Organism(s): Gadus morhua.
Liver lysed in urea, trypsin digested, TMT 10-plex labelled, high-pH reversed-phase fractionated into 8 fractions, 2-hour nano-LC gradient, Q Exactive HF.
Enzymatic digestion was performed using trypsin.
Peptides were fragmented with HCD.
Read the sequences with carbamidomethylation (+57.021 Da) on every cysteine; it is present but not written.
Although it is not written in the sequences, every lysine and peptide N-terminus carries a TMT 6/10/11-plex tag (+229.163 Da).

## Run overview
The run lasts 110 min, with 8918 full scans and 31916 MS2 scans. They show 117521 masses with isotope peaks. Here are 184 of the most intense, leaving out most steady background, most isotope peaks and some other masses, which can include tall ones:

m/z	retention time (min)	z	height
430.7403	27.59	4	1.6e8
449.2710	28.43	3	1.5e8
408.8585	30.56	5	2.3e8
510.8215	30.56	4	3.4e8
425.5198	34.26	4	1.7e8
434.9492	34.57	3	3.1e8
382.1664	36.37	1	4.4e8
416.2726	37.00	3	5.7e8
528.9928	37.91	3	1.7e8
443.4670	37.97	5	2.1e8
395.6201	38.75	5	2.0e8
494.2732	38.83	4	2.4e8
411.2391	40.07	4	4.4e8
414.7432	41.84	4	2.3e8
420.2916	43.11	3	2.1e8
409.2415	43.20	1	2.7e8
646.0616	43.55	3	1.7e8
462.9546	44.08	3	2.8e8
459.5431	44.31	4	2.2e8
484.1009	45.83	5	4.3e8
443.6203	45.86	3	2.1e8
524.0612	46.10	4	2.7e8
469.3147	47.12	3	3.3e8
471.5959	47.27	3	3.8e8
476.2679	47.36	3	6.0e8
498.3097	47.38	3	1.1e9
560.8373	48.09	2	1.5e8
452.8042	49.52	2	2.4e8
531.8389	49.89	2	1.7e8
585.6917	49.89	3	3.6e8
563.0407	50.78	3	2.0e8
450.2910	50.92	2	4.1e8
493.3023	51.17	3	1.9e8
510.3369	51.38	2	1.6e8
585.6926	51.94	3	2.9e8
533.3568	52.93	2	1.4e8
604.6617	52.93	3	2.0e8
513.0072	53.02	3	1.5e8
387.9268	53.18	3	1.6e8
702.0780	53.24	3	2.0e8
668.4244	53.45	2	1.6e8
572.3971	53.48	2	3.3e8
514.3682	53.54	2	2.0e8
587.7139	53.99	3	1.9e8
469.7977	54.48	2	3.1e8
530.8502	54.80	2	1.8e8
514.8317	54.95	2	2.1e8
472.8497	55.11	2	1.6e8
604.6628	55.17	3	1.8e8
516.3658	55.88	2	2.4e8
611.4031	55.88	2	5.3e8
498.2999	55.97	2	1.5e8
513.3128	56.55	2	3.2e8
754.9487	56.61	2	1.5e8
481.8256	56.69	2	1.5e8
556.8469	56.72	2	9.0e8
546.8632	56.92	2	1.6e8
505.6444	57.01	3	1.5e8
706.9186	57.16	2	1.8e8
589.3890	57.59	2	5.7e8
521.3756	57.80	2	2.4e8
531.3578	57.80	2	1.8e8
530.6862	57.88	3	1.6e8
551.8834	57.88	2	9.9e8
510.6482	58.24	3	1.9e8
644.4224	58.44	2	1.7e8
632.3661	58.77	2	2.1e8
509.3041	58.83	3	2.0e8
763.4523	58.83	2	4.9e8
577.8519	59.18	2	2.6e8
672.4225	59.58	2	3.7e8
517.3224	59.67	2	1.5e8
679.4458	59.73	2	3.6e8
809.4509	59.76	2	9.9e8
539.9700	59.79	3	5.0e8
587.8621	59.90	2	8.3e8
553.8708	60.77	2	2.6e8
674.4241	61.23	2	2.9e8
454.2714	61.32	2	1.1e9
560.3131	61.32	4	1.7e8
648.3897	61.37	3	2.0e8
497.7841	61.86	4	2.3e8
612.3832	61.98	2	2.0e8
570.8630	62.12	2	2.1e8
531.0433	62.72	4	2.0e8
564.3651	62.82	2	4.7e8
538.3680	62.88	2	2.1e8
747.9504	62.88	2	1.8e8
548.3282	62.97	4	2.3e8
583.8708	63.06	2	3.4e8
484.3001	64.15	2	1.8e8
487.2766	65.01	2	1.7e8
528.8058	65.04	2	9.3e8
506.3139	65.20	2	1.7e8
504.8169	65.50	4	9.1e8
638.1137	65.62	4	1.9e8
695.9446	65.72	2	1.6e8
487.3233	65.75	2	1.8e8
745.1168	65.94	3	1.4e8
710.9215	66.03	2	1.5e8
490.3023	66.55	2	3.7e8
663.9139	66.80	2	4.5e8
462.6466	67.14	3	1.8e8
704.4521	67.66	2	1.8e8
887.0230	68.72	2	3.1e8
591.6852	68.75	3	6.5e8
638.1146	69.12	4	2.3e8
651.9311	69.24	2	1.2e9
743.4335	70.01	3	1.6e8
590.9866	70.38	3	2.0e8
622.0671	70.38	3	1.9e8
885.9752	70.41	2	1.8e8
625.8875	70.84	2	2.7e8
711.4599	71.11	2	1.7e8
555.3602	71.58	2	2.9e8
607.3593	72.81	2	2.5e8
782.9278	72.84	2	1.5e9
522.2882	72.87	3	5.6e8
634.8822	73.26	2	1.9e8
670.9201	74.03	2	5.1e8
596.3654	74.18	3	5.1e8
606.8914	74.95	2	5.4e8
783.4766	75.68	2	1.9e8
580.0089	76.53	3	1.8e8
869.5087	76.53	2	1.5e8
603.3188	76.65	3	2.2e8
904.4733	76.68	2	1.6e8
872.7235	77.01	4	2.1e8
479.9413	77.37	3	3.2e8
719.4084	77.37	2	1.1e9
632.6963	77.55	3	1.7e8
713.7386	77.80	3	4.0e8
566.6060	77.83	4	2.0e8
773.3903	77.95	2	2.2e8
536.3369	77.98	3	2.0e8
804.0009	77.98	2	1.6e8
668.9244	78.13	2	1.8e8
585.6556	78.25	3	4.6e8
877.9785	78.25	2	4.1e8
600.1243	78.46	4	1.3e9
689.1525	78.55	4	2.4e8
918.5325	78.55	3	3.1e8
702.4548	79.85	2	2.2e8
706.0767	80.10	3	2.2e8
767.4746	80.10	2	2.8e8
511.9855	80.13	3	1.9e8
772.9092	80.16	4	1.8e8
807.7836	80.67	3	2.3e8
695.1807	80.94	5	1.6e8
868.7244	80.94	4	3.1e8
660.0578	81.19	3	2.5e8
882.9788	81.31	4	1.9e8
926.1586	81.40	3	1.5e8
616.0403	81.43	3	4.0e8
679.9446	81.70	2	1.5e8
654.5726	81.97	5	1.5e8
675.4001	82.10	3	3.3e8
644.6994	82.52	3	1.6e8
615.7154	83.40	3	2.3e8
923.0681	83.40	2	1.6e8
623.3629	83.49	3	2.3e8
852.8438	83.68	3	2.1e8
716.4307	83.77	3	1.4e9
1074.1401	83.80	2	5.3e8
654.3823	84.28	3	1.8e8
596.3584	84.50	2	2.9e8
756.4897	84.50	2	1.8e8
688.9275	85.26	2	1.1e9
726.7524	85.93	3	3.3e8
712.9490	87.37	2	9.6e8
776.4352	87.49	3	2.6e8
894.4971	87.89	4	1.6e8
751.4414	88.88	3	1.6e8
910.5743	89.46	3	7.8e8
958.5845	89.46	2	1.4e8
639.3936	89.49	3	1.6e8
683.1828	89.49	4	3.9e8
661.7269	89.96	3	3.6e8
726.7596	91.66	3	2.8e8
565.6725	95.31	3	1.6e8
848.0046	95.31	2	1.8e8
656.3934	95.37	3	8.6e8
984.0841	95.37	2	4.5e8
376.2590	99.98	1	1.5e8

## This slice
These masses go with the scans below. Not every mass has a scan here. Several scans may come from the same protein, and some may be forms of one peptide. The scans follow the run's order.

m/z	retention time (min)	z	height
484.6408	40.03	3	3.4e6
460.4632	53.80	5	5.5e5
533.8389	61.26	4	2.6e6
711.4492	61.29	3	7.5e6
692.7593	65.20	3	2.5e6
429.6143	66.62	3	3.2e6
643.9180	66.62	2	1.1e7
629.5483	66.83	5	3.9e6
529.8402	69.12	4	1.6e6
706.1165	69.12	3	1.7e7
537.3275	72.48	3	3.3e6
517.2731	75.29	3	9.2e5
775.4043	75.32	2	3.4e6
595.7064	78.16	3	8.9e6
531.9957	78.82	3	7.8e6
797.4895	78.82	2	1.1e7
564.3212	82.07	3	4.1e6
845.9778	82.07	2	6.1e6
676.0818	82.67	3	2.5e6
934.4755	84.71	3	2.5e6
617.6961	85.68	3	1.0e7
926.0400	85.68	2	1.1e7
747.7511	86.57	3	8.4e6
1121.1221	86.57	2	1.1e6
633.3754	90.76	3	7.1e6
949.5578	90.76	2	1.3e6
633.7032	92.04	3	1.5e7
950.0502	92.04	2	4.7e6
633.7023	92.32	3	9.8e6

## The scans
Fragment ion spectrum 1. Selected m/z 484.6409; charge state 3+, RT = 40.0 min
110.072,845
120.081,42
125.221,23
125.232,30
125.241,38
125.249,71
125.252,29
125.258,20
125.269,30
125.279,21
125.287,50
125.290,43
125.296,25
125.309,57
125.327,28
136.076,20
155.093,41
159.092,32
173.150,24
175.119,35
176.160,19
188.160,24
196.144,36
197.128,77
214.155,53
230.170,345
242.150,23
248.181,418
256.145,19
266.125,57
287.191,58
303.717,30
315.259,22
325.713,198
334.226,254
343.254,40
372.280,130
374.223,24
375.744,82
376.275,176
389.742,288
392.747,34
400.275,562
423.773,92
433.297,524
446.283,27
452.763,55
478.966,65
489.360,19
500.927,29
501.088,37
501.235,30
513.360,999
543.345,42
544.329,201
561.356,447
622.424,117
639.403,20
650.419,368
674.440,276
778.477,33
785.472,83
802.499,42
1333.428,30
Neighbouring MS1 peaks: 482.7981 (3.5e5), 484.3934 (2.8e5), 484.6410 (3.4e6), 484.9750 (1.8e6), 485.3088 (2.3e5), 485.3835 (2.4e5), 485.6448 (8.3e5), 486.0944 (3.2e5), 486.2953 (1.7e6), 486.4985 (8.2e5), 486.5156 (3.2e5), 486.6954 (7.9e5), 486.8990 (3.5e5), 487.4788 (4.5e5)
Assignments: 376.275 y1, 433.297 y2, 561.356 y3, 674.440 y4, 802.499 y5, 287.191 b1, 400.275 b2, 513.360 b3, 650.419 b4, 325.713 b4++, 778.477 b5, 389.742 b5++, 446.283 b6++, 543.345 y3-H2O, 544.329 y3-NH3, 785.472 y5-NH3, 372.280 a2, 622.424 a4, 478.966 precursor-NH3+++, 214.155 QL-CO internal, 242.150 QL internal, 266.125 HQ internal, 110.072 H immonium, 230.170 cleaved tag
Top candidate: GLIHQLQGK [confident]

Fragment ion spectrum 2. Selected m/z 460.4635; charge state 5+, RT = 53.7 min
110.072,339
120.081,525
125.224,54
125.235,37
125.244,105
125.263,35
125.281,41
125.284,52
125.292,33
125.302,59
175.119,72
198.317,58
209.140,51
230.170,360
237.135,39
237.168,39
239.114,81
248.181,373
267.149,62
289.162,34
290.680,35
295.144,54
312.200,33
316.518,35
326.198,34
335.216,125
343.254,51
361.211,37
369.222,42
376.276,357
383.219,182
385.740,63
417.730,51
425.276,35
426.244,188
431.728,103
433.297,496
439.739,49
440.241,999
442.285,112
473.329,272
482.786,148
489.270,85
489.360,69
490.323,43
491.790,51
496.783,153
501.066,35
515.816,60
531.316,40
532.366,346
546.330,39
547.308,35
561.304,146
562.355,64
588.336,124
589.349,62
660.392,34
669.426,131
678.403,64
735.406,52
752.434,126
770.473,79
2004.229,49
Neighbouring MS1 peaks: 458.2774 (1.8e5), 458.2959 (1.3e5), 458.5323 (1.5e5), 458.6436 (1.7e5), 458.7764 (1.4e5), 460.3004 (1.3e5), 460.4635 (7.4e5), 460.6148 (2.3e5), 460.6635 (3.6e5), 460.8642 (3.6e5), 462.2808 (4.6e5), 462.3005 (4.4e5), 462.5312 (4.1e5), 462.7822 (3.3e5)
Assignments: 376.276 y1, 433.297 y2, 532.366 y3, 669.426 y4, 335.216 y4++, 770.473 y5, 385.740 y5++, 442.285 y6++, 515.816 y7++, 589.349 y8++, 290.680 b3++, 326.198 b4++, 383.219 b5++, 440.241 b6++, 496.783 b7++, 561.304 b8++, 431.728 b6-NH3++, 209.140 HV-CO internal, 237.135 HV internal, 239.114 TH internal, 267.149 FF-CO internal, 295.144 FF internal, 110.072 H immonium, 120.081 F immonium, 230.170 cleaved tag
Top candidate: RGHANNLEFFLTHVGK [confident]

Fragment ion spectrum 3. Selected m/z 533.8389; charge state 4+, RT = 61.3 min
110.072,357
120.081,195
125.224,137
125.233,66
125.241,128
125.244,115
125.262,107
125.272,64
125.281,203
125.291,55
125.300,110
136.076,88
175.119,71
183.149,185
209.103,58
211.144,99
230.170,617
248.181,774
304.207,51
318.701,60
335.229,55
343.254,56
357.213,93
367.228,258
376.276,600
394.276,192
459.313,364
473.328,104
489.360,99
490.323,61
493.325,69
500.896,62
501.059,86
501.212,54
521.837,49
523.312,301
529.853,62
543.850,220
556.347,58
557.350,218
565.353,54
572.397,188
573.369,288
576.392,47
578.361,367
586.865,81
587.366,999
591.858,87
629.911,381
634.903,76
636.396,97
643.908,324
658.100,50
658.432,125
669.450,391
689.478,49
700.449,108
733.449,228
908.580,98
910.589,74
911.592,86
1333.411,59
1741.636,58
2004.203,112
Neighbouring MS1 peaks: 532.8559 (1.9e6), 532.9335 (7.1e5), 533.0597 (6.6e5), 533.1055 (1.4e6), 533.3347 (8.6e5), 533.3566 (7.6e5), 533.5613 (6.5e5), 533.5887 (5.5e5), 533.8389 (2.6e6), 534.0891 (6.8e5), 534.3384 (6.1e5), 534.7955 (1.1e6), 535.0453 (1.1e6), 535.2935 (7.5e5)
Assignments: 376.276 y1, 523.312 y2, 636.396 y3, 318.701 y3++, 733.449 y4, 367.228 y4++, 908.580 y12++, 394.276 b3++, 493.325 b5++, 543.850 b6++, 587.366 b7++, 643.908 b8++, 700.449 b9++, 459.313 y2-CH4SO, 572.397 y3-CH4SO, 669.450 y4-CH4SO, 335.229 y4-CH4SO++, 578.361 b7-H2O++, 634.903 b8-H2O++, 230.170 cleaved tag
Top candidate: SLKPTTSILPLM(ox)K [confident]

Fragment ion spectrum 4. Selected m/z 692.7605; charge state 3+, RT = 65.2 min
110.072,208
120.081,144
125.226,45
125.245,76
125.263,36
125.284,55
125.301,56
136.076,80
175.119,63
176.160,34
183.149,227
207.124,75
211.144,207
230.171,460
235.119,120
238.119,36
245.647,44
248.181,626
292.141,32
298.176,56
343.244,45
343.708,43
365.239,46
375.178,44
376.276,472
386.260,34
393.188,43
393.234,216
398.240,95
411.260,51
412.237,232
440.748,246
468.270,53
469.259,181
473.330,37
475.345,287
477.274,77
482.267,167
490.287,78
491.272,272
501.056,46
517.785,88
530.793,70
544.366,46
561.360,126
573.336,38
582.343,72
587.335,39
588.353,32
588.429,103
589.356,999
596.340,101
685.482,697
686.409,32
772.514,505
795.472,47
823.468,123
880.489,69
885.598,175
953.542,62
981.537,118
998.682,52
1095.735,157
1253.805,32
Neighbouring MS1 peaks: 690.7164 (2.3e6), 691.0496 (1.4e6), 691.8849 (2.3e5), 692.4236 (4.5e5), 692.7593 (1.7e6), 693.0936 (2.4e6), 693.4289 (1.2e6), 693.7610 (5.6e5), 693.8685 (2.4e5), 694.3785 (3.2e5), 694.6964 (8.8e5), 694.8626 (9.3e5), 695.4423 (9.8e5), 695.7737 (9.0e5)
Assignments: 376.276 y1, 475.345 y2, 588.429 y3, 685.482 y4, 343.244 y4++, 772.514 y5, 885.598 y6, 998.682 y7, 1095.735 y8, 1253.805 y10, 393.234 b1, 490.287 b2, 589.356 b3, 686.409 b4, 823.468 b5, 412.237 b5++, 880.489 b6, 440.748 b6++, 981.537 b7, 491.272 b7++, 596.340 b9++, 482.267 b7-H2O++, 530.793 b8-H2O++, 587.335 b9-H2O++, 365.239 a1, 561.360 a3, 795.472 a5, 953.542 a7, 183.149 PL-CO internal, 207.124 PH-CO internal, 211.144 PL internal, 235.119 PH internal, 292.141 PHG internal, 298.176 ISP internal, 393.188 PHGT internal, 411.260 PLIS internal, 110.072 H immonium, 136.076 Y immonium, 230.171 cleaved tag
Top candidate: YPVPHGTPLISPLVK [confident]

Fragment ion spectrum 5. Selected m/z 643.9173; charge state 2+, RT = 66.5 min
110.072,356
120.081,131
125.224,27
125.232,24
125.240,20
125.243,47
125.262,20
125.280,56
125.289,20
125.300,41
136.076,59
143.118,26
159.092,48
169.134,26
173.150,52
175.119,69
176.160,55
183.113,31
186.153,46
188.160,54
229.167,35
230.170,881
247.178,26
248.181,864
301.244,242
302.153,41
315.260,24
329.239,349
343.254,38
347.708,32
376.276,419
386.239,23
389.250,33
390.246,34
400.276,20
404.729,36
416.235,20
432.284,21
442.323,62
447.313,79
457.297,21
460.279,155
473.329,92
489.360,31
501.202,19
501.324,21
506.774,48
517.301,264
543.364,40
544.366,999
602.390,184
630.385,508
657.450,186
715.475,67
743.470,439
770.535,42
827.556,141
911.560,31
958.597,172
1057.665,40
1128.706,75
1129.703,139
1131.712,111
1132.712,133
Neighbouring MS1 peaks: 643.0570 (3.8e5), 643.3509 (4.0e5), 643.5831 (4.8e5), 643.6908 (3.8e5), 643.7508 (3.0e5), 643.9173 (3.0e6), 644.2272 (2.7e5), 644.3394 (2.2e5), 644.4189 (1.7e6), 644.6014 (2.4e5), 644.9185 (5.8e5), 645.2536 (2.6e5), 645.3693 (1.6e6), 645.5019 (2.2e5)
Assignments: 376.276 y1, 447.313 y2, 544.366 y3, 657.450 y4, 770.535 y5, 827.556 y6, 958.597 y7, 329.239 b1, 460.279 b2, 517.301 b3, 630.385 b4, 743.470 b5, 911.560 b7, 301.244 a1, 432.284 a2, 602.390 a4, 715.475 a5, 302.153 MGL internal, 230.170 cleaved tag
Top candidate: VMGLLPAK [confident]

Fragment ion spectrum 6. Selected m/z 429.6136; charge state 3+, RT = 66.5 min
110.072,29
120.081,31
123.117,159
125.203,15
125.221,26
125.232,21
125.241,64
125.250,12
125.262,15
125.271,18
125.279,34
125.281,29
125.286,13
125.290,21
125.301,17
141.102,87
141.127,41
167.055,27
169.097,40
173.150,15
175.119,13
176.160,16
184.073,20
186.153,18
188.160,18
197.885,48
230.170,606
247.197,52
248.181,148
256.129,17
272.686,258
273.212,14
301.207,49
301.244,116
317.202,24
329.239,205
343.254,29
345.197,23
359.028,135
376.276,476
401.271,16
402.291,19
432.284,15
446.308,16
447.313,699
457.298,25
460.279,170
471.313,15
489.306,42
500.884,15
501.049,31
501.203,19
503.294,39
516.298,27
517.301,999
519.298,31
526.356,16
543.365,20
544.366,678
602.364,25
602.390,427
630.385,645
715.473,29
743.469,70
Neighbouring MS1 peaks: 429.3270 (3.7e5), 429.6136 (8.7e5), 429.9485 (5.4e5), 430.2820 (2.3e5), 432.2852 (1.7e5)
The same neutral mass as scan 5, at another charge and at about the same time. Shared peaks include scan 5's b1, b2, b3, b4, b5, y1, y2 and y3.
Assignments: 376.276 y1, 447.313 y2, 544.366 y3, 272.686 y3++, 329.239 b1, 460.279 b2, 517.301 b3, 630.385 b4, 743.469 b5, 526.356 y3-H2O, 301.244 a1, 432.284 a2, 489.306 a3, 602.390 a4, 715.473 a5, 141.102 PA-CO internal, 169.097 PA internal, 230.170 cleaved tag
Top candidate: VMGLLPAK [confident]

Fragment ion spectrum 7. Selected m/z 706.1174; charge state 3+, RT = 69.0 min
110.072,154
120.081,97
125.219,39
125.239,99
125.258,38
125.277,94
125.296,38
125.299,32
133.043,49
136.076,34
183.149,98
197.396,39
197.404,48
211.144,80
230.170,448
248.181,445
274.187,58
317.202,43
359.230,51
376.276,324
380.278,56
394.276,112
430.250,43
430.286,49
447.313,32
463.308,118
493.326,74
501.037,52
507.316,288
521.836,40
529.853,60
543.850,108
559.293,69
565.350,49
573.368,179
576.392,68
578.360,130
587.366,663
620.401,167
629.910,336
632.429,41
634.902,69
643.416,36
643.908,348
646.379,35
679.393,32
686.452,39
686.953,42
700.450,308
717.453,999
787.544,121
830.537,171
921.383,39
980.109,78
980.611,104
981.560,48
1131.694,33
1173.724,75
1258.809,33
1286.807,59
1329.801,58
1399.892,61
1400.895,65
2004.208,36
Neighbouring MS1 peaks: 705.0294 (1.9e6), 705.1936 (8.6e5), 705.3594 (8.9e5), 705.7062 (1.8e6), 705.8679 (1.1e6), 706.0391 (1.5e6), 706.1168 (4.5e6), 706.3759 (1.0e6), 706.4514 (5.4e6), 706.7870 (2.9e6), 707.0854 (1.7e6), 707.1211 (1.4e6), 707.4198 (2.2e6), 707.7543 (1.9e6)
Against scan 3, this peptide measures about 16.00 Da lighter. Recurring here: that scan's b3++, b5++, b6++, b7++, b8++, b9++ and y1. Moved by the same mass, divided by the ion's charge: that scan's y2 to 507.316, y3 to 620.401, y4 to 717.453, y4++ to 359.230.
Assignments: 376.276 y1, 507.316 y2, 620.401 y3, 717.453 y4, 359.230 y4++, 830.537 y5, 1131.694 y8, 1329.801 y10, 317.202 b1, 430.286 b2, 787.544 b3, 394.276 b3++, 493.326 b5++, 543.850 b6++, 1173.724 b7, 587.366 b7++, 1286.807 b8, 643.908 b8++, 1399.892 b9, 700.450 b9++, 578.360 b7-H2O++, 634.902 b8-H2O++, 1258.809 a8, 183.149 LP-CO internal, 211.144 LP internal, 230.170 cleaved tag, 1400.895 b9 isotope
Top candidate: SLKPTTSILPLMK [confident]

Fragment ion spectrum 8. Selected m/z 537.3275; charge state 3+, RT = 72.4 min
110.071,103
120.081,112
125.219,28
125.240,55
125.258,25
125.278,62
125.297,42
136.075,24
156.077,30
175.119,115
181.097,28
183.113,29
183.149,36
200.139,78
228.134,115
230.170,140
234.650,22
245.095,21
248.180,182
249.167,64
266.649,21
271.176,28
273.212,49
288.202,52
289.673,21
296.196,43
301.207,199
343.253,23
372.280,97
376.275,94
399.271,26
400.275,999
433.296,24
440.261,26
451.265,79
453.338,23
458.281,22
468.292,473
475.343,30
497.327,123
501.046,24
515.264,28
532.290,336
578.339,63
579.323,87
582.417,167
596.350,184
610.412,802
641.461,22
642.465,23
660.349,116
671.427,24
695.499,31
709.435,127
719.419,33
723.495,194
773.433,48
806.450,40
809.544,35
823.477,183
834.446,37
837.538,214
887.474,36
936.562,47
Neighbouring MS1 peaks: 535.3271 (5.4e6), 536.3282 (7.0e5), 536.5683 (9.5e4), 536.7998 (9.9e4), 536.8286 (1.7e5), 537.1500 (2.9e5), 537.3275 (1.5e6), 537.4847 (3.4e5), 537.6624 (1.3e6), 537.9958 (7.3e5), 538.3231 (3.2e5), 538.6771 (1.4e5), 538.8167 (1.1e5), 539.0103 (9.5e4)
Assignments: 175.119 y1, 288.202 y2, 532.290 y4, 266.649 y4++, 660.349 y5, 773.433 y6, 887.474 y7, 301.207 b1, 400.275 b2, 497.327 b3, 610.412 b4, 723.495 b5, 837.538 b6, 271.176 y2-NH3, 468.292 y4-CH4SO, 515.264 y4-NH3, 234.650 y4-CH4SO++, 596.350 y5-CH4SO, 709.435 y6-CH4SO, 823.477 y7-CH4SO, 936.562 y8-CH4SO, 273.212 a1, 372.280 a2, 582.417 a4, 695.499 a5, 809.544 a6, 200.139 LN-CO internal, 228.134 LN internal, 245.095 PM(ox) internal, 230.170 cleaved tag
Top candidate: AVPILNIQPM(ox)LR [confident]

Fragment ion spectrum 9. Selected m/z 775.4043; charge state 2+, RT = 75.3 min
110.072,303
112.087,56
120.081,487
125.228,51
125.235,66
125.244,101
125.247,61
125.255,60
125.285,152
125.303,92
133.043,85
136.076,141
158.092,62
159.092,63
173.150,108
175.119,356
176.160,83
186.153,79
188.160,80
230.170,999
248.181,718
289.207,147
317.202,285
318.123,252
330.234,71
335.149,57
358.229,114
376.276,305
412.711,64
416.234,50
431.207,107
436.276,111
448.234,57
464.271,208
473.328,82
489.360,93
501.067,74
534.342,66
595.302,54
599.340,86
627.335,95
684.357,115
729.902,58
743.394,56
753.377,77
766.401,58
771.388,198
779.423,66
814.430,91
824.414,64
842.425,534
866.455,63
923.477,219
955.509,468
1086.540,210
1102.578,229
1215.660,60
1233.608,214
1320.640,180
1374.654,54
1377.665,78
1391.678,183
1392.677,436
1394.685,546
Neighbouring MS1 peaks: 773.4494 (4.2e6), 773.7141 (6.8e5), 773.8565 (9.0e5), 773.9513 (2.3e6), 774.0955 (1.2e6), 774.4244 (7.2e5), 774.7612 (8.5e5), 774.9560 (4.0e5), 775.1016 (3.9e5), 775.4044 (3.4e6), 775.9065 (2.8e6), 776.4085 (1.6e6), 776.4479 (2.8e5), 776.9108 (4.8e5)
Assignments: 175.119 y1, 335.149 y2, 448.234 y3, 595.302 y4, 779.423 y6, 866.455 y7, 923.477 y8, 1086.540 y9, 1233.608 y10, 317.202 b1, 464.271 b2, 627.335 b3, 684.357 b4, 771.388 b5, 842.425 b6, 955.509 b7, 1102.578 b8, 1215.660 b9, 158.092 y1-NH3, 318.123 y2-NH3, 431.207 y3-NH3, 753.377 b5-H2O, 824.414 b6-H2O, 289.207 a1, 436.276 a2, 599.340 a3, 743.394 a5, 814.430 a6, 766.401 precursor-H2O++, 112.087 R-NH3 immonium, 120.081 F immonium, 133.043 C(cam) immonium, 136.076 Y immonium, 230.170 cleaved tag
Top candidate: SFYGSALFLCR [confident]

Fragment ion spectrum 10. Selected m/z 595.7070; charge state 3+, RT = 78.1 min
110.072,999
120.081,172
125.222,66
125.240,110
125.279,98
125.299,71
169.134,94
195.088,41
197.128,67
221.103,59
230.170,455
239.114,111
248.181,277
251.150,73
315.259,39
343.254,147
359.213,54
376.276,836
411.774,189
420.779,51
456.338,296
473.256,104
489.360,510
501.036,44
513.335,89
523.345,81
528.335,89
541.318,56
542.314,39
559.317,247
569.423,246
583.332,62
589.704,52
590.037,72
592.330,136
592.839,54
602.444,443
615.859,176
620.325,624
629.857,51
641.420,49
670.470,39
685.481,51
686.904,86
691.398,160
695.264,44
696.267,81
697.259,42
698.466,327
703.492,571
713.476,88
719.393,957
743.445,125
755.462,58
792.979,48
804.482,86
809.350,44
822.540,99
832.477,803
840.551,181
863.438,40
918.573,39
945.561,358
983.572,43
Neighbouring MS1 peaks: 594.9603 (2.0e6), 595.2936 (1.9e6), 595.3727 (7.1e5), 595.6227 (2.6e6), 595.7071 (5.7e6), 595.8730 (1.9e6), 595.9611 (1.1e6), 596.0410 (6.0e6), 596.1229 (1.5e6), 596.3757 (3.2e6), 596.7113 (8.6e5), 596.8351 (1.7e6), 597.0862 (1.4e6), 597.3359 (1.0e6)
Assignments: 376.276 y1, 489.360 y2, 602.444 y3, 703.492 y4, 840.551 y5, 420.779 y5++, 359.213 b1, 473.256 b3, 620.325 b4, 719.393 b5, 832.477 b6, 945.561 b7, 685.481 y4-H2O, 822.540 y5-H2O, 411.774 y5-H2O++, 583.332 b9-H2O++, 592.330 a4, 691.398 a5, 804.482 a6, 589.704 precursor-H2O+++, 221.103 HT-H2O internal, 239.114 HT internal, 251.150 LH internal, 110.072 H immonium, 120.081 F immonium, 230.170 cleaved tag, 590.037 precursor-H2O+++ isotope
Top candidate: EGGFVLLHTLLK [confident]

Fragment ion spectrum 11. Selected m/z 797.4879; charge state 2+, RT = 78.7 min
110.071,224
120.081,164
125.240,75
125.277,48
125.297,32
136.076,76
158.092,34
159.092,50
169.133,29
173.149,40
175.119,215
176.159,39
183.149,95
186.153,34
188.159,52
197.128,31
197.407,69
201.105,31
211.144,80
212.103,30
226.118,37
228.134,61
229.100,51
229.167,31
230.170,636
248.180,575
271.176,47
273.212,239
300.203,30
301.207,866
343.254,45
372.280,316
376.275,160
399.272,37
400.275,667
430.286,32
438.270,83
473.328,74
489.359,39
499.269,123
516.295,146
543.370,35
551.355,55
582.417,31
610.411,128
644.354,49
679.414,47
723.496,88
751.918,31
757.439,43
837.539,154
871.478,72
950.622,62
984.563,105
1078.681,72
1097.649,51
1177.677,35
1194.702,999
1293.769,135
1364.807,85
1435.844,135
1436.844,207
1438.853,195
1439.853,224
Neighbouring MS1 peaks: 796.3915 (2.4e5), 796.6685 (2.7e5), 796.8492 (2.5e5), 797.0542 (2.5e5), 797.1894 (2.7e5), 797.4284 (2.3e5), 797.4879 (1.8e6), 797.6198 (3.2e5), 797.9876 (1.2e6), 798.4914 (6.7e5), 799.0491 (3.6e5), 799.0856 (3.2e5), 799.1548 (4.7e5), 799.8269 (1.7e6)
Relative to scan 8, this peptide measures about 16.00 Da lighter. Recurring here: scan 8's b1, b2, b4, b5, b6 and y1. Shifted by that mass: scan 8's y4 to 516.295, y5 to 644.354, y6 to 757.439, y7 to 871.478.
Assignments: 175.119 y1, 516.295 y4, 644.354 y5, 757.439 y6, 871.478 y7, 984.563 y8, 1097.649 y9, 1194.702 y10, 1293.769 y11, 301.207 b1, 400.275 b2, 610.411 b4, 723.496 b5, 837.539 b6, 950.622 b7, 1078.681 b8, 158.092 y1-NH3, 271.176 y2-NH3, 499.269 y4-NH3, 1177.677 y10-NH3, 273.212 a1, 372.280 a2, 582.417 a4, 169.133 VP-CO internal, 183.149 PI-CO internal, 197.128 VP internal, 201.105 PM-CO internal, 211.144 PI internal, 226.118 QP internal, 228.134 LN internal, 229.100 PM internal, 438.270 PILN internal, 551.355 PILNI internal, 679.414 PILNIQ internal, 230.170 cleaved tag
Top candidate: AVPILNIQPMLR [confident]

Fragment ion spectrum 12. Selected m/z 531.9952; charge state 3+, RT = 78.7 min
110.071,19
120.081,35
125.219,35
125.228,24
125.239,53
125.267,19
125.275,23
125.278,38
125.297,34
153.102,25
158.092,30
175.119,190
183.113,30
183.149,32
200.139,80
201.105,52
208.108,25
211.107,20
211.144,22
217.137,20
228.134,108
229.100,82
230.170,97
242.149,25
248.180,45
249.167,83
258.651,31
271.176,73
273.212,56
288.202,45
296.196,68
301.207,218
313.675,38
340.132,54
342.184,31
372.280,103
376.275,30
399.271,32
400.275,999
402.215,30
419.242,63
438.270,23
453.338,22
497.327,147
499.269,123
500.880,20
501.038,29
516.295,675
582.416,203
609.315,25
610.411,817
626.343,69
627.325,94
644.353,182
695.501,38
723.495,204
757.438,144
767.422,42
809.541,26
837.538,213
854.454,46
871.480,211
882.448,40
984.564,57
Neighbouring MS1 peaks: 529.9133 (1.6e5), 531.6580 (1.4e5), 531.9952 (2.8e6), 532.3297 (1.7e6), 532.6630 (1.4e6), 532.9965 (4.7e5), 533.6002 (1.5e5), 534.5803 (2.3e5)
The same neutral mass as scan 11, at another charge and at about the same time. The peaks in common include scan 11's b5, b6, y1, y4, y5, y6, y7 and y8.
Assignments: 175.119 y1, 288.202 y2, 419.242 y3, 516.295 y4, 258.651 y4++, 644.353 y5, 757.438 y6, 871.480 y7, 984.564 y8, 301.207 b1, 400.275 b2, 497.327 b3, 610.411 b4, 723.495 b5, 837.538 b6, 158.092 y1-NH3, 271.176 y2-NH3, 402.215 y3-NH3, 499.269 y4-NH3, 627.325 y5-NH3, 854.454 y7-NH3, 273.212 a1, 372.280 a2, 582.416 a4, 695.501 a5, 809.541 a6, 183.149 PI-CO internal, 200.139 LN-CO internal, 201.105 PM-CO internal, 211.144 PI internal, 228.134 LN internal, 229.100 PM internal, 242.149 IQ internal, 342.184 PML internal, 438.270 PILN internal, 230.170 cleaved tag
Top candidate: AVPILNIQPMLR [confident]

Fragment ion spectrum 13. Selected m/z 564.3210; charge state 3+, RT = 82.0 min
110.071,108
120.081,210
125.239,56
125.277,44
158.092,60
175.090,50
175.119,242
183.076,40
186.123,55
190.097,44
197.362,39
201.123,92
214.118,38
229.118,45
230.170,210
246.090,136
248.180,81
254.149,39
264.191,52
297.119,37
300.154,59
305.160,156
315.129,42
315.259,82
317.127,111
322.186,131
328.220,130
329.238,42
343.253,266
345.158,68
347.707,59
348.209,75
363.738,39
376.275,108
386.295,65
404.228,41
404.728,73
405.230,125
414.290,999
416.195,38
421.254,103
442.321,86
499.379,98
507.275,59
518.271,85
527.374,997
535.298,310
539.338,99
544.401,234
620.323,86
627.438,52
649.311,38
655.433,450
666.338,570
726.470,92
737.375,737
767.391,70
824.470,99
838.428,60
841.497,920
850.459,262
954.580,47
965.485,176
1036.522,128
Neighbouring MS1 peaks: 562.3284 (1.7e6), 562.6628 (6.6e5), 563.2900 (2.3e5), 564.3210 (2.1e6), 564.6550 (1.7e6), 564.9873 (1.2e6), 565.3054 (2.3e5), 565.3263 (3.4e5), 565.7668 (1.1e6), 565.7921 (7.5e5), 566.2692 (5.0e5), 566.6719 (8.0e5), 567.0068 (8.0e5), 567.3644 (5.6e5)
Assignments: 175.119 y1, 322.186 y2, 421.254 y3, 535.298 y4, 666.338 y5, 737.375 y6, 850.459 y7, 965.485 y8, 1036.522 y9, 343.253 b1, 414.290 b2, 527.374 b3, 655.433 b4, 726.470 b5, 841.497 b6, 954.580 b7, 158.092 y1-NH3, 305.160 y2-NH3, 404.228 y3-NH3, 518.271 y4-NH3, 649.311 y5-NH3, 824.470 b6-NH3, 315.259 a1, 386.295 a2, 499.379 a3, 627.438 a4, 186.123 NV-CO internal, 201.123 DL-CO internal, 214.118 NV internal, 229.118 DL internal, 246.090 MN internal, 300.154 ADL internal, 315.129 QAD internal, 317.127 AMN internal, 345.158 MNV internal, 416.195 AMNV internal, 120.081 F immonium, 230.170 cleaved tag
Top candidate: LALQADLAMNVFR [confident]

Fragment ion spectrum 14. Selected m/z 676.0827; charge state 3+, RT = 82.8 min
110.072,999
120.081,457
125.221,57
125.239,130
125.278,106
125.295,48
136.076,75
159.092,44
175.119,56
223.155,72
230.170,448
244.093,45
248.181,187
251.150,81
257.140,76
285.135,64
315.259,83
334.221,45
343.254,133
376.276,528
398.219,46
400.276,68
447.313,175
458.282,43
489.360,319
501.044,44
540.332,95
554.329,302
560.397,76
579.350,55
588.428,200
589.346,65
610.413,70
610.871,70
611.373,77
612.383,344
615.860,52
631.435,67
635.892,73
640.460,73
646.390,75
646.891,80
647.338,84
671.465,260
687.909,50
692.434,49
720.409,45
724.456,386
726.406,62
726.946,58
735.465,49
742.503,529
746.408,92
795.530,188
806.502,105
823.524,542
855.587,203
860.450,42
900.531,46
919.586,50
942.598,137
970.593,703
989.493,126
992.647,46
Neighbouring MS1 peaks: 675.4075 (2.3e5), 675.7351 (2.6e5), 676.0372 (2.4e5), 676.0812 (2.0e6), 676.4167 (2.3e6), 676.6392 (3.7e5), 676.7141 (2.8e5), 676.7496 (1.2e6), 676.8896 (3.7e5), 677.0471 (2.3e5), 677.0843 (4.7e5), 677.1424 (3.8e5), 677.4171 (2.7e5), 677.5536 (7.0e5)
Assignments: 376.276 y1, 489.360 y2, 588.428 y3, 735.465 y4, 806.502 y5, 919.586 y6, 343.254 b1, 400.276 b2, 610.413 b4, 724.456 b6, 823.524 b7, 970.593 b8, 554.329 b9++, 610.871 b10++, 646.390 b11++, 671.465 y4-CH4SO, 742.503 y5-CH4SO, 855.587 y6-CH4SO, 992.647 y7-CH4SO, 315.259 a1, 795.530 a7, 942.598 a8, 223.155 HL-CO internal, 251.150 HL internal, 257.140 FH-CO internal, 285.135 FH internal, 398.219 FHL internal, 110.072 H immonium, 120.081 F immonium, 230.170 cleaved tag, 611.373 b10++ isotope, 646.891 b11++ isotope
Top candidate: LGPLGGVFHLAM(ox)VLK [confident]

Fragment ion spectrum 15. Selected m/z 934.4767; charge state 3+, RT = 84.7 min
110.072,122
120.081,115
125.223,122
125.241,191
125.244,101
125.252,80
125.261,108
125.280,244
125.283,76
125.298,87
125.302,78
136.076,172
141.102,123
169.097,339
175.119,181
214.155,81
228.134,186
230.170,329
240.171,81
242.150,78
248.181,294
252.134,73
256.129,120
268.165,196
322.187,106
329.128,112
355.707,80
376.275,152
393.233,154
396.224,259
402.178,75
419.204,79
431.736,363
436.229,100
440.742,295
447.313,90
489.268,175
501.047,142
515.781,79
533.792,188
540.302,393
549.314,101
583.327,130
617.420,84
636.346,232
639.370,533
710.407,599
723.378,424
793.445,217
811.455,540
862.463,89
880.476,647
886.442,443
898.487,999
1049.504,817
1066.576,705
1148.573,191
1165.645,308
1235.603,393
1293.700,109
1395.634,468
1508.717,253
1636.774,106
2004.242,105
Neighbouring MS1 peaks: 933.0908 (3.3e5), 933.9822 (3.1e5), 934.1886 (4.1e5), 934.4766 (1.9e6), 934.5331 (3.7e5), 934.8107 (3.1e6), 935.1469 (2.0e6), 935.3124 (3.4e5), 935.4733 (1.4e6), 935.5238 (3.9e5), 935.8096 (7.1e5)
Assignments: 175.119 y1, 322.187 y2, 436.229 y3, 549.314 y4, 636.346 y5, 723.378 y6, 886.442 y7, 1049.504 y8, 1148.573 y9, 1235.603 y10, 1395.634 y11, 1508.717 y12, 1636.774 y13, 393.233 b1, 540.302 b2, 639.370 b3, 710.407 b4, 811.455 b5, 898.487 b6, 1066.576 b8, 1165.645 b9, 1293.700 b10, 419.204 y3-NH3, 793.445 b5-H2O, 880.476 b6-H2O, 141.102 PA-CO internal, 169.097 PA internal, 214.155 QL-CO internal, 228.134 VQ internal, 242.150 QL internal, 256.129 SPA internal, 268.165 PAV internal, 396.224 PAVQ internal, 402.178 QLC internal, 120.081 F immonium, 136.076 Y immonium, 230.170 cleaved tag
Top candidate: YFVATSPAVQLCSVYYSSLNFR [confident]

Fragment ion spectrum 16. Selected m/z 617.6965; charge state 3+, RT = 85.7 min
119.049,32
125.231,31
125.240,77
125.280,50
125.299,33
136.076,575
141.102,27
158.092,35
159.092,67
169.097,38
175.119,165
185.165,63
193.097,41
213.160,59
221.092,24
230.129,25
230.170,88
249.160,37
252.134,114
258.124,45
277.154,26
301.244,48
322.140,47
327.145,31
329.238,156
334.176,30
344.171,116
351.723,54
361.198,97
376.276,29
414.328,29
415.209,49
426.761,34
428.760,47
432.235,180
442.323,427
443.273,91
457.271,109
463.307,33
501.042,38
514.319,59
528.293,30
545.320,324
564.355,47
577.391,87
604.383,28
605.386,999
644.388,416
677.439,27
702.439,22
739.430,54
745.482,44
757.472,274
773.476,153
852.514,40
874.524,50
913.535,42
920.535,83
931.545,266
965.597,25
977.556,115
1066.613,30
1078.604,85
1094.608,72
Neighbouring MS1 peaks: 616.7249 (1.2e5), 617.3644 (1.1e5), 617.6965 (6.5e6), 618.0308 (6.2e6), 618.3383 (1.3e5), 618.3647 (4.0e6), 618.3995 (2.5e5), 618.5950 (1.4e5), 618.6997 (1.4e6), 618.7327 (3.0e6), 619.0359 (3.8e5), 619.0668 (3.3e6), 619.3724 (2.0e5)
Assignments: 175.119 y1, 361.198 y2, 432.235 y3, 545.320 y4, 644.388 y5, 757.472 y6, 920.535 y7, 977.556 y8, 1078.604 y9, 329.238 b1, 442.323 b2, 605.386 b3, 702.439 b4, 773.476 b5, 874.524 b6, 931.545 b7, 1094.608 b8, 158.092 y1-NH3, 344.171 y2-NH3, 415.209 y3-NH3, 528.293 y4-NH3, 913.535 b7-H2O, 301.244 a1, 414.328 a2, 577.391 a3, 745.482 a5, 1066.613 a8, 141.102 PA-CO internal, 169.097 PA internal, 185.165 LV-CO internal, 193.097 GY-CO internal, 213.160 LV internal, 221.092 GY internal, 230.129 AW-CO internal, 249.160 LY-CO internal, 258.124 AW internal, 277.154 LY internal, 322.140 TGY internal, 334.176 GYL internal, 136.076 Y immonium, 159.092 W immonium, 230.170 cleaved tag
Top candidate: VLYPATGYLVLAWR [confident]

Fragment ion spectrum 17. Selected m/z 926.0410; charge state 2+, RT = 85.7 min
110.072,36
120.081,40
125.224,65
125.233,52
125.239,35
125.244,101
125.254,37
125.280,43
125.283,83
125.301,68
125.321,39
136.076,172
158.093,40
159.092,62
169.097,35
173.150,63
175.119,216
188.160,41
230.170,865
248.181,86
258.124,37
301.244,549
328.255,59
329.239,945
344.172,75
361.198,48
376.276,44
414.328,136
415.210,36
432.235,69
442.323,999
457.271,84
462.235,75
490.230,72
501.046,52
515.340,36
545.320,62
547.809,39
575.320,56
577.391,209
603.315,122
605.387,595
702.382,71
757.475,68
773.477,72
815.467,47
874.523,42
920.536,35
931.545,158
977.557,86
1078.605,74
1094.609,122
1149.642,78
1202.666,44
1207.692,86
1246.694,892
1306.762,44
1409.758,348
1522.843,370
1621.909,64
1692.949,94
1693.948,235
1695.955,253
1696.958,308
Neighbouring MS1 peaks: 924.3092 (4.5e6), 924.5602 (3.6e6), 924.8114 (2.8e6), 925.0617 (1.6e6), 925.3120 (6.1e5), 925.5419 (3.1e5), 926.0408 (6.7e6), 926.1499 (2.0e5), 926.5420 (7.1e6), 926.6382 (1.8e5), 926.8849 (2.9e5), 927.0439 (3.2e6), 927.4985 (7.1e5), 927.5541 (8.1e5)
The same neutral mass as scan 16, in a different charge state and at about the same time. Recurring here: that scan's y1, y2, y3, y4, y6, y7, y8 and y9.
Assignments: 175.119 y1, 361.198 y2, 432.235 y3, 545.320 y4, 757.475 y6, 920.536 y7, 977.557 y8, 1078.605 y9, 1149.642 y10, 575.320 y10++, 1246.694 y11, 1409.758 y12, 1522.843 y13, 329.239 b1, 442.323 b2, 605.387 b3, 773.477 b5, 874.523 b6, 931.545 b7, 1094.609 b8, 1207.692 b9, 1306.762 b10, 158.093 y1-NH3, 344.172 y2-NH3, 415.210 y3-NH3, 301.244 a1, 414.328 a2, 577.391 a3, 169.097 PA internal, 258.124 AW internal, 490.230 PATGY internal, 603.315 PATGYL internal, 136.076 Y immonium, 159.092 W immonium, 230.170 cleaved tag
Top candidate: VLYPATGYLVLAWR [confident]

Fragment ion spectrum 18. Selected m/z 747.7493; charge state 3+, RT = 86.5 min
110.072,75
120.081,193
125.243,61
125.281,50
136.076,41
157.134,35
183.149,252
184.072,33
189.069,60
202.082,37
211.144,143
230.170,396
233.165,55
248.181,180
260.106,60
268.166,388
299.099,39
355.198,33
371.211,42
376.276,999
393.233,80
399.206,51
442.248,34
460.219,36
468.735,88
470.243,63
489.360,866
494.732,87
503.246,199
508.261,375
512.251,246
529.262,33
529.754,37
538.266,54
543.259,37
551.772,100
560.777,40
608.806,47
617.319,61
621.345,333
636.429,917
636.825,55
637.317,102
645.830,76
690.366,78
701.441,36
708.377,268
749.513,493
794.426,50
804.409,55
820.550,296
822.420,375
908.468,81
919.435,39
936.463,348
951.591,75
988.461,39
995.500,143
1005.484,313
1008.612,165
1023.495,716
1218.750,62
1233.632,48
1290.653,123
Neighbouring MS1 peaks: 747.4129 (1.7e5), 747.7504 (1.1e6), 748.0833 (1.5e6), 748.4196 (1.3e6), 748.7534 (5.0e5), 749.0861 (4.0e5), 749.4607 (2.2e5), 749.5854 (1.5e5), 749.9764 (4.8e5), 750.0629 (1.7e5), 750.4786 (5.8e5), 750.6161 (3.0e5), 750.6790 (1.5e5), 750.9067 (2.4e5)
Assignments: 376.276 y1, 489.360 y2, 636.429 y3, 749.513 y4, 820.550 y5, 951.591 y6, 1008.612 y7, 1218.750 y9, 393.233 b1, 508.261 b2, 621.345 b3, 708.377 b4, 822.420 b5, 936.463 b6, 1023.495 b7, 1233.632 b9, 1290.653 b10, 690.366 b4-H2O, 804.409 b5-H2O, 919.435 b6-NH3, 1005.484 b7-H2O, 794.426 a5, 908.468 a6, 995.500 a7, 183.149 PL-CO internal, 184.072 SN-H2O internal, 189.069 GM internal, 202.082 SN internal, 211.144 PL internal, 260.106 GMA internal, 268.166 PLG internal, 355.198 SPLG internal, 399.206 PLGM internal, 470.243 PLGMA internal, 120.081 F immonium, 136.076 Y immonium, 230.170 cleaved tag
Top candidate: YDLSNNSPLGMALFLK [confident]

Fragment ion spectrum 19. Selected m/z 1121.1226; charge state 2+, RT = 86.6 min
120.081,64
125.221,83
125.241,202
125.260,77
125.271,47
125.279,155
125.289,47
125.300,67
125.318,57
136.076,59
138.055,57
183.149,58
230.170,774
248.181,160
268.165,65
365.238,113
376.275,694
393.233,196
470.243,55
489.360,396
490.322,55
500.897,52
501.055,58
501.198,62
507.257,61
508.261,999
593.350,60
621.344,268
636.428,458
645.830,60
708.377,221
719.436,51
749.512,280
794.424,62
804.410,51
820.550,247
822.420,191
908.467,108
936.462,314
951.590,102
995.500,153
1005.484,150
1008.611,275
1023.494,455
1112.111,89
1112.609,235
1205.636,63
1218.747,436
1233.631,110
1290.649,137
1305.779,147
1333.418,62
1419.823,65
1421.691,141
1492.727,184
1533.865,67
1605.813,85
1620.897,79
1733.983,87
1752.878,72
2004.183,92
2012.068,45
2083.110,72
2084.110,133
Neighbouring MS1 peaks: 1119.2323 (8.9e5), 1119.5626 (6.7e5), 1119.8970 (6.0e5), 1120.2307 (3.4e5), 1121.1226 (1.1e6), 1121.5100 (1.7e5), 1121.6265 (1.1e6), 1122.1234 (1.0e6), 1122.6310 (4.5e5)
Same neutral mass as scan 18, at another charge and at about the same time. Recurring here: scan 18's y1, y2, y3, y4, y5, y6, y7 and y9.
Assignments: 376.275 y1, 489.360 y2, 636.428 y3, 749.512 y4, 820.550 y5, 951.590 y6, 1008.611 y7, 1218.747 y9, 1305.779 y10, 1419.823 y11, 1533.865 y12, 1620.897 y13, 1733.983 y14, 393.233 b1, 508.261 b2, 621.344 b3, 708.377 b4, 822.420 b5, 936.462 b6, 1023.494 b7, 1233.631 b9, 1290.649 b10, 1421.691 b11, 1492.727 b12, 1605.813 b13, 1752.878 b14, 804.410 b5-H2O, 1005.484 b7-H2O, 365.238 a1, 593.350 a3, 794.424 a5, 908.467 a6, 995.500 a7, 1205.636 a9, 1112.111 precursor-H2O++, 1112.609 precursor-NH3++, 268.165 PLG internal, 470.243 PLGMA internal, 120.081 F immonium, 136.076 Y immonium, 230.170 cleaved tag
Top candidate: YDLSNNSPLGMALFLK [confident]

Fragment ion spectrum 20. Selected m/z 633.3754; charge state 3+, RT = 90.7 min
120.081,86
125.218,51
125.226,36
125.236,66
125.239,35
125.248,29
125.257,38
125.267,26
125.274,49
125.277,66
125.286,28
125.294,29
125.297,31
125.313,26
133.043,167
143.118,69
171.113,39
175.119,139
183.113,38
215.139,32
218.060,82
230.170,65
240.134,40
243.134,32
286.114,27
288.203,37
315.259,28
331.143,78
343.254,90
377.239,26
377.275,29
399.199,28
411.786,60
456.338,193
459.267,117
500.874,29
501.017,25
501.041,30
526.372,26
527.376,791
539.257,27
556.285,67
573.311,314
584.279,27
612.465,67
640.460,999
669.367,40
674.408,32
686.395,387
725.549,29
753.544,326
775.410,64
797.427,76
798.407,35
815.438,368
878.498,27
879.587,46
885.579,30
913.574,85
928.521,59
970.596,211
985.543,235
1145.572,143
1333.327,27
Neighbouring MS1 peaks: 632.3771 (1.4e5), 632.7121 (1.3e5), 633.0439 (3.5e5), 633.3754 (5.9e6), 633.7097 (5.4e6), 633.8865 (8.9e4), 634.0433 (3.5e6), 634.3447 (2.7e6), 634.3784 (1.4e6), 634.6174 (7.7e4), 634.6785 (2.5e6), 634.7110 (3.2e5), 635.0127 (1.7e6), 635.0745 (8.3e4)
Assignments: 175.119 y1, 288.203 y2, 459.267 y4, 573.311 y5, 686.395 y6, 815.438 y7, 928.521 y8, 985.543 y9, 1145.572 y10, 343.254 b1, 456.338 b2, 527.376 b3, 640.460 b4, 753.544 b5, 913.574 b6, 970.596 b7, 556.285 y5-NH3, 669.367 y6-NH3, 797.427 y7-H2O, 798.407 y7-NH3, 315.259 a1, 612.465 a4, 725.549 a5, 885.579 a6, 143.118 GL-CO internal, 171.113 GL internal, 215.139 LE-CO internal, 218.060 CG internal, 243.134 LE internal, 286.114 NGN internal, 331.143 LCG internal, 399.199 LNGN internal, 133.043 C(cam) immonium, 230.170 cleaved tag
Top candidate: LLALLCGLELNGNLR [confident]

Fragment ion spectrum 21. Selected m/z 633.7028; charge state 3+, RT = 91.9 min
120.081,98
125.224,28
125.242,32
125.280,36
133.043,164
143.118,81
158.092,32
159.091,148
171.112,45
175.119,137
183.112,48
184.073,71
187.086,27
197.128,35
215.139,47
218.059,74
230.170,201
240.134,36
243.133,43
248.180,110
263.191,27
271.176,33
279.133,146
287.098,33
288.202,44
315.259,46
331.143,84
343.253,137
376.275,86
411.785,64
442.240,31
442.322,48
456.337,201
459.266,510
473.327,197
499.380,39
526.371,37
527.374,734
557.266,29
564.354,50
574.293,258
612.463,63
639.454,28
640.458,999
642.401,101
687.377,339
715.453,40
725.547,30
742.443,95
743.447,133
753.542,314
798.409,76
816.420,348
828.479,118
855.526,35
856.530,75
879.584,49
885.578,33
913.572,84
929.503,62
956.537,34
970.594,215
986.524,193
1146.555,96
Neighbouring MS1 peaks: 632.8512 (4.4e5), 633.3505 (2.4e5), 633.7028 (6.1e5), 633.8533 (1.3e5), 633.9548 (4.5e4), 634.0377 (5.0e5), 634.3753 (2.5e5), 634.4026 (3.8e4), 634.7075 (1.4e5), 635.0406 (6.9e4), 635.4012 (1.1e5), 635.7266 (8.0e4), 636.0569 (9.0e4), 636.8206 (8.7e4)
Relative to scan 20, this peptide measures about 0.98 Da heavier. Shared peaks include scan 20's b3, b4, b5, b6, b7, y1, y2 and y4. Shifted by that mass: scan 20's y5 to 574.293, y6 to 687.377, y7 to 816.420, y8 to 929.503, y9 to 986.524.
Assignments: 175.119 y1, 288.202 y2, 459.266 y4, 574.293 y5, 687.377 y6, 816.420 y7, 929.503 y8, 986.524 y9, 1146.555 y10, 343.253 b1, 456.337 b2, 527.374 b3, 640.458 b4, 753.542 b5, 913.572 b6, 970.594 b7, 158.092 y1-NH3, 271.176 y2-NH3, 442.240 y4-NH3, 557.266 y5-NH3, 279.133 y5-NH3++, 798.409 y7-H2O, 315.259 a1, 499.380 a3, 612.463 a4, 725.547 a5, 885.578 a6, 143.118 GL-CO internal, 171.112 GL internal, 215.139 LE-CO internal, 218.059 CG internal, 243.133 LE internal, 287.098 N(deam)GN internal, 331.143 LCG internal, 133.043 C(cam) immonium, 230.170 cleaved tag
Top candidate: LLALLCGLELN(deam)GNLR [confident]

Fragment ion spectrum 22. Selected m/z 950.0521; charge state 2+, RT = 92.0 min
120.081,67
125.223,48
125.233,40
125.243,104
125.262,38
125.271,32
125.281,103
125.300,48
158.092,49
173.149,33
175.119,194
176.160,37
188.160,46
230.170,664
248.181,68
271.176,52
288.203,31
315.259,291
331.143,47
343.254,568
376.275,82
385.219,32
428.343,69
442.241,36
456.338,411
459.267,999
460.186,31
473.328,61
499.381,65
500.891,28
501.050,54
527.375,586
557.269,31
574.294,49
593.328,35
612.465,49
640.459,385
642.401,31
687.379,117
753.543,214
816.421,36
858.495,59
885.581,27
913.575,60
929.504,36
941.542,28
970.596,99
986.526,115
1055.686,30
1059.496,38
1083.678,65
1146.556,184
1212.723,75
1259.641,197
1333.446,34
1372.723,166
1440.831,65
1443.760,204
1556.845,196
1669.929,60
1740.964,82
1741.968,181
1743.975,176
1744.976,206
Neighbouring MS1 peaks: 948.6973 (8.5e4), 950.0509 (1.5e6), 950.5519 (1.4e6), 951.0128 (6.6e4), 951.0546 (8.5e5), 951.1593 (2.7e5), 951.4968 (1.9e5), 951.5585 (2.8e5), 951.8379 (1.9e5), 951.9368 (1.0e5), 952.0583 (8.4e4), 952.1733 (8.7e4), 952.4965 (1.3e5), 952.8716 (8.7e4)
The same neutral mass as scan 21, in a different charge state and at about the same time. Shared peaks include scan 21's y2, y4, y5, y6, y7, y8, y9 and y10.
Assignments: 175.119 y1, 288.203 y2, 459.267 y4, 574.294 y5, 687.379 y6, 816.421 y7, 929.504 y8, 986.526 y9, 1146.556 y10, 1259.641 y11, 1372.723 y12, 1443.760 y13, 1556.845 y14, 343.254 b1, 456.338 b2, 527.375 b3, 640.459 b4, 753.543 b5, 913.575 b6, 970.596 b7, 1083.678 b8, 1212.723 b9, 1440.831 b11, 158.092 y1-NH3, 271.176 y2-NH3, 385.219 y3-NH3, 442.241 y4-NH3, 557.269 y5-NH3, 315.259 a1, 428.343 a2, 499.381 a3, 612.465 a4, 885.581 a6, 1055.686 a8, 941.542 precursor-NH3++, 331.143 LCG internal, 460.186 CGLE internal, 230.170 cleaved tag
Top candidate: LLALLCGLELN(deam)GNLR [confident]

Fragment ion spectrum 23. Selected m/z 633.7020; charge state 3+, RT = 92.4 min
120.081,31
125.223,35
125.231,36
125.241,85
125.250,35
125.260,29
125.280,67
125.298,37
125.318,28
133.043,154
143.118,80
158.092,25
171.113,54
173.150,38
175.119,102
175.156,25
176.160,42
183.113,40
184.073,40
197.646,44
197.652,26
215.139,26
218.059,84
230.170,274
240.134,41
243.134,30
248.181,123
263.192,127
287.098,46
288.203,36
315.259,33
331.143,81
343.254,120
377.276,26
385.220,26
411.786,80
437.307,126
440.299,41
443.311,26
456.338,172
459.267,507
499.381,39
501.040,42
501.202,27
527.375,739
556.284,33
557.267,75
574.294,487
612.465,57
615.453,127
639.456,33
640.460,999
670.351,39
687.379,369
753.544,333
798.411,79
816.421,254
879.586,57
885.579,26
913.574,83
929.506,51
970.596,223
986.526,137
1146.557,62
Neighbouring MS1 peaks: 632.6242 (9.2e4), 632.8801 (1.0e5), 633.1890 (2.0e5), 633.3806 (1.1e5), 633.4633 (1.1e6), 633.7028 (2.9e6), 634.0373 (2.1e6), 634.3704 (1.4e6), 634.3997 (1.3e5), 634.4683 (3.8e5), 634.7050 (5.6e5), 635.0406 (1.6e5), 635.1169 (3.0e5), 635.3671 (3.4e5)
The same precursor as scan 21. Shared peaks include that scan's y2, y4, y5, y6, y7, y8, y9 and y10.
Assignments: 175.119 y1, 288.203 y2, 459.267 y4, 574.294 y5, 687.379 y6, 816.421 y7, 929.506 y8, 986.526 y9, 1146.557 y10, 343.254 b1, 456.338 b2, 527.375 b3, 640.460 b4, 753.544 b5, 913.574 b6, 970.596 b7, 158.092 y1-NH3, 385.220 y3-NH3, 557.267 y5-NH3, 670.351 y6-NH3, 798.411 y7-H2O, 315.259 a1, 499.381 a3, 612.465 a4, 885.579 a6, 143.118 GL-CO internal, 171.113 GL internal, 215.139 LE-CO internal, 218.059 CG internal, 243.134 LE internal, 287.098 N(deam)GN internal, 331.143 LCG internal, 133.043 C(cam) immonium, 230.170 cleaved tag
Top candidate: LLALLCGLELN(deam)GNLR [confident]

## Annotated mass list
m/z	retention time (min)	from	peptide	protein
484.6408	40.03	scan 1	GLIHQLQGK	Fatty acid synthase (A0A8C5A6L5)
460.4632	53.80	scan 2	RGHANNLEFFLTHVGK	Fatty acid synthase (A0A8C5A6L5)
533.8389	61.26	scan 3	SLKPTTSILPLM(ox)K	Fatty acid synthase (A0A8C5A6L5)
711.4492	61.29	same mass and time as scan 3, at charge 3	SLKPTTSILPLM(ox)K	Fatty acid synthase (A0A8C5A6L5)
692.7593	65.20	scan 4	YPVPHGTPLISPLVK	Fatty acid synthase (A0A8C5A6L5)
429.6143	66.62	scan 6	VMGLLPAK	Fatty acid synthase (A0A8C5A6L5)
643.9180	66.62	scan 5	VMGLLPAK	Fatty acid synthase (A0A8C5A6L5)
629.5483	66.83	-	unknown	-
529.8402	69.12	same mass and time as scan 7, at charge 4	SLKPTTSILPLMK	Fatty acid synthase (A0A8C5A6L5)
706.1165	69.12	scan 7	SLKPTTSILPLMK	Fatty acid synthase (A0A8C5A6L5)
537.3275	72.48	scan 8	AVPILNIQPM(ox)LR	Fatty acid synthase (A0A8C5A6L5)
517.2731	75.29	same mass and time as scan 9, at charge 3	SFYGSALFLCR	Fatty acid synthase (A0A8C5A6L5)
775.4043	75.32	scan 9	SFYGSALFLCR	Fatty acid synthase (A0A8C5A6L5)
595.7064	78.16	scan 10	EGGFVLLHTLLK	Fatty acid synthase (A0A8C5A6L5)
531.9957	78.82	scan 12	AVPILNIQPMLR	Fatty acid synthase (A0A8C5A6L5)
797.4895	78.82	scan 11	AVPILNIQPMLR	Fatty acid synthase (A0A8C5A6L5)
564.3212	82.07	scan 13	LALQADLAMNVFR	Fatty acid synthase (A0A8C5A6L5)
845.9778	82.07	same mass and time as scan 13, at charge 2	LALQADLAMNVFR	Fatty acid synthase (A0A8C5A6L5)
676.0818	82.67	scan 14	LGPLGGVFHLAM(ox)VLK	Fatty acid synthase (A0A8C5A6L5)
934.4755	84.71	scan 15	YFVATSPAVQLCSVYYSSLNFR	Fatty acid synthase (A0A8C5A6L5)
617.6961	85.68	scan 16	VLYPATGYLVLAWR	Fatty acid synthase (A0A8C5A6L5)
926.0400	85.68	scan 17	VLYPATGYLVLAWR	Fatty acid synthase (A0A8C5A6L5)
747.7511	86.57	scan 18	YDLSNNSPLGMALFLK	Fatty acid synthase (A0A8C5A6L5)
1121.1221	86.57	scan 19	YDLSNNSPLGMALFLK	Fatty acid synthase (A0A8C5A6L5)
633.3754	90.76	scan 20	LLALLCGLELNGNLR	Fatty acid synthase (A0A8C5A6L5)
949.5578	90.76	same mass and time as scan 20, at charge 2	LLALLCGLELNGNLR	Fatty acid synthase (A0A8C5A6L5)
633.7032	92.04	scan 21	LLALLCGLELN(deam)GNLR	Fatty acid synthase (A0A8C5A6L5)
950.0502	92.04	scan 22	LLALLCGLELN(deam)GNLR	Fatty acid synthase (A0A8C5A6L5)
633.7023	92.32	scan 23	LLALLCGLELN(deam)GNLR	Fatty acid synthase (A0A8C5A6L5)

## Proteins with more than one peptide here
- Scans 1, 2, 3, 4, 5, 6, 7, 8, 9, 10, 11, 12, 13, 14, 15, 16, 17, 18, 19, 20, 21, 22 and 23: 14 peptides of Fatty acid synthase (A0A8C5A6L5). These scans cover residues 776-804, 818-832, 882-895, 1144-1152, 1187-1201, 1264-1275, 1350-1361, 1407-1417, 1507-1519, 1565-1586, 1625-1632, 1801-1816 and 1990-2004 of its 2532 residues.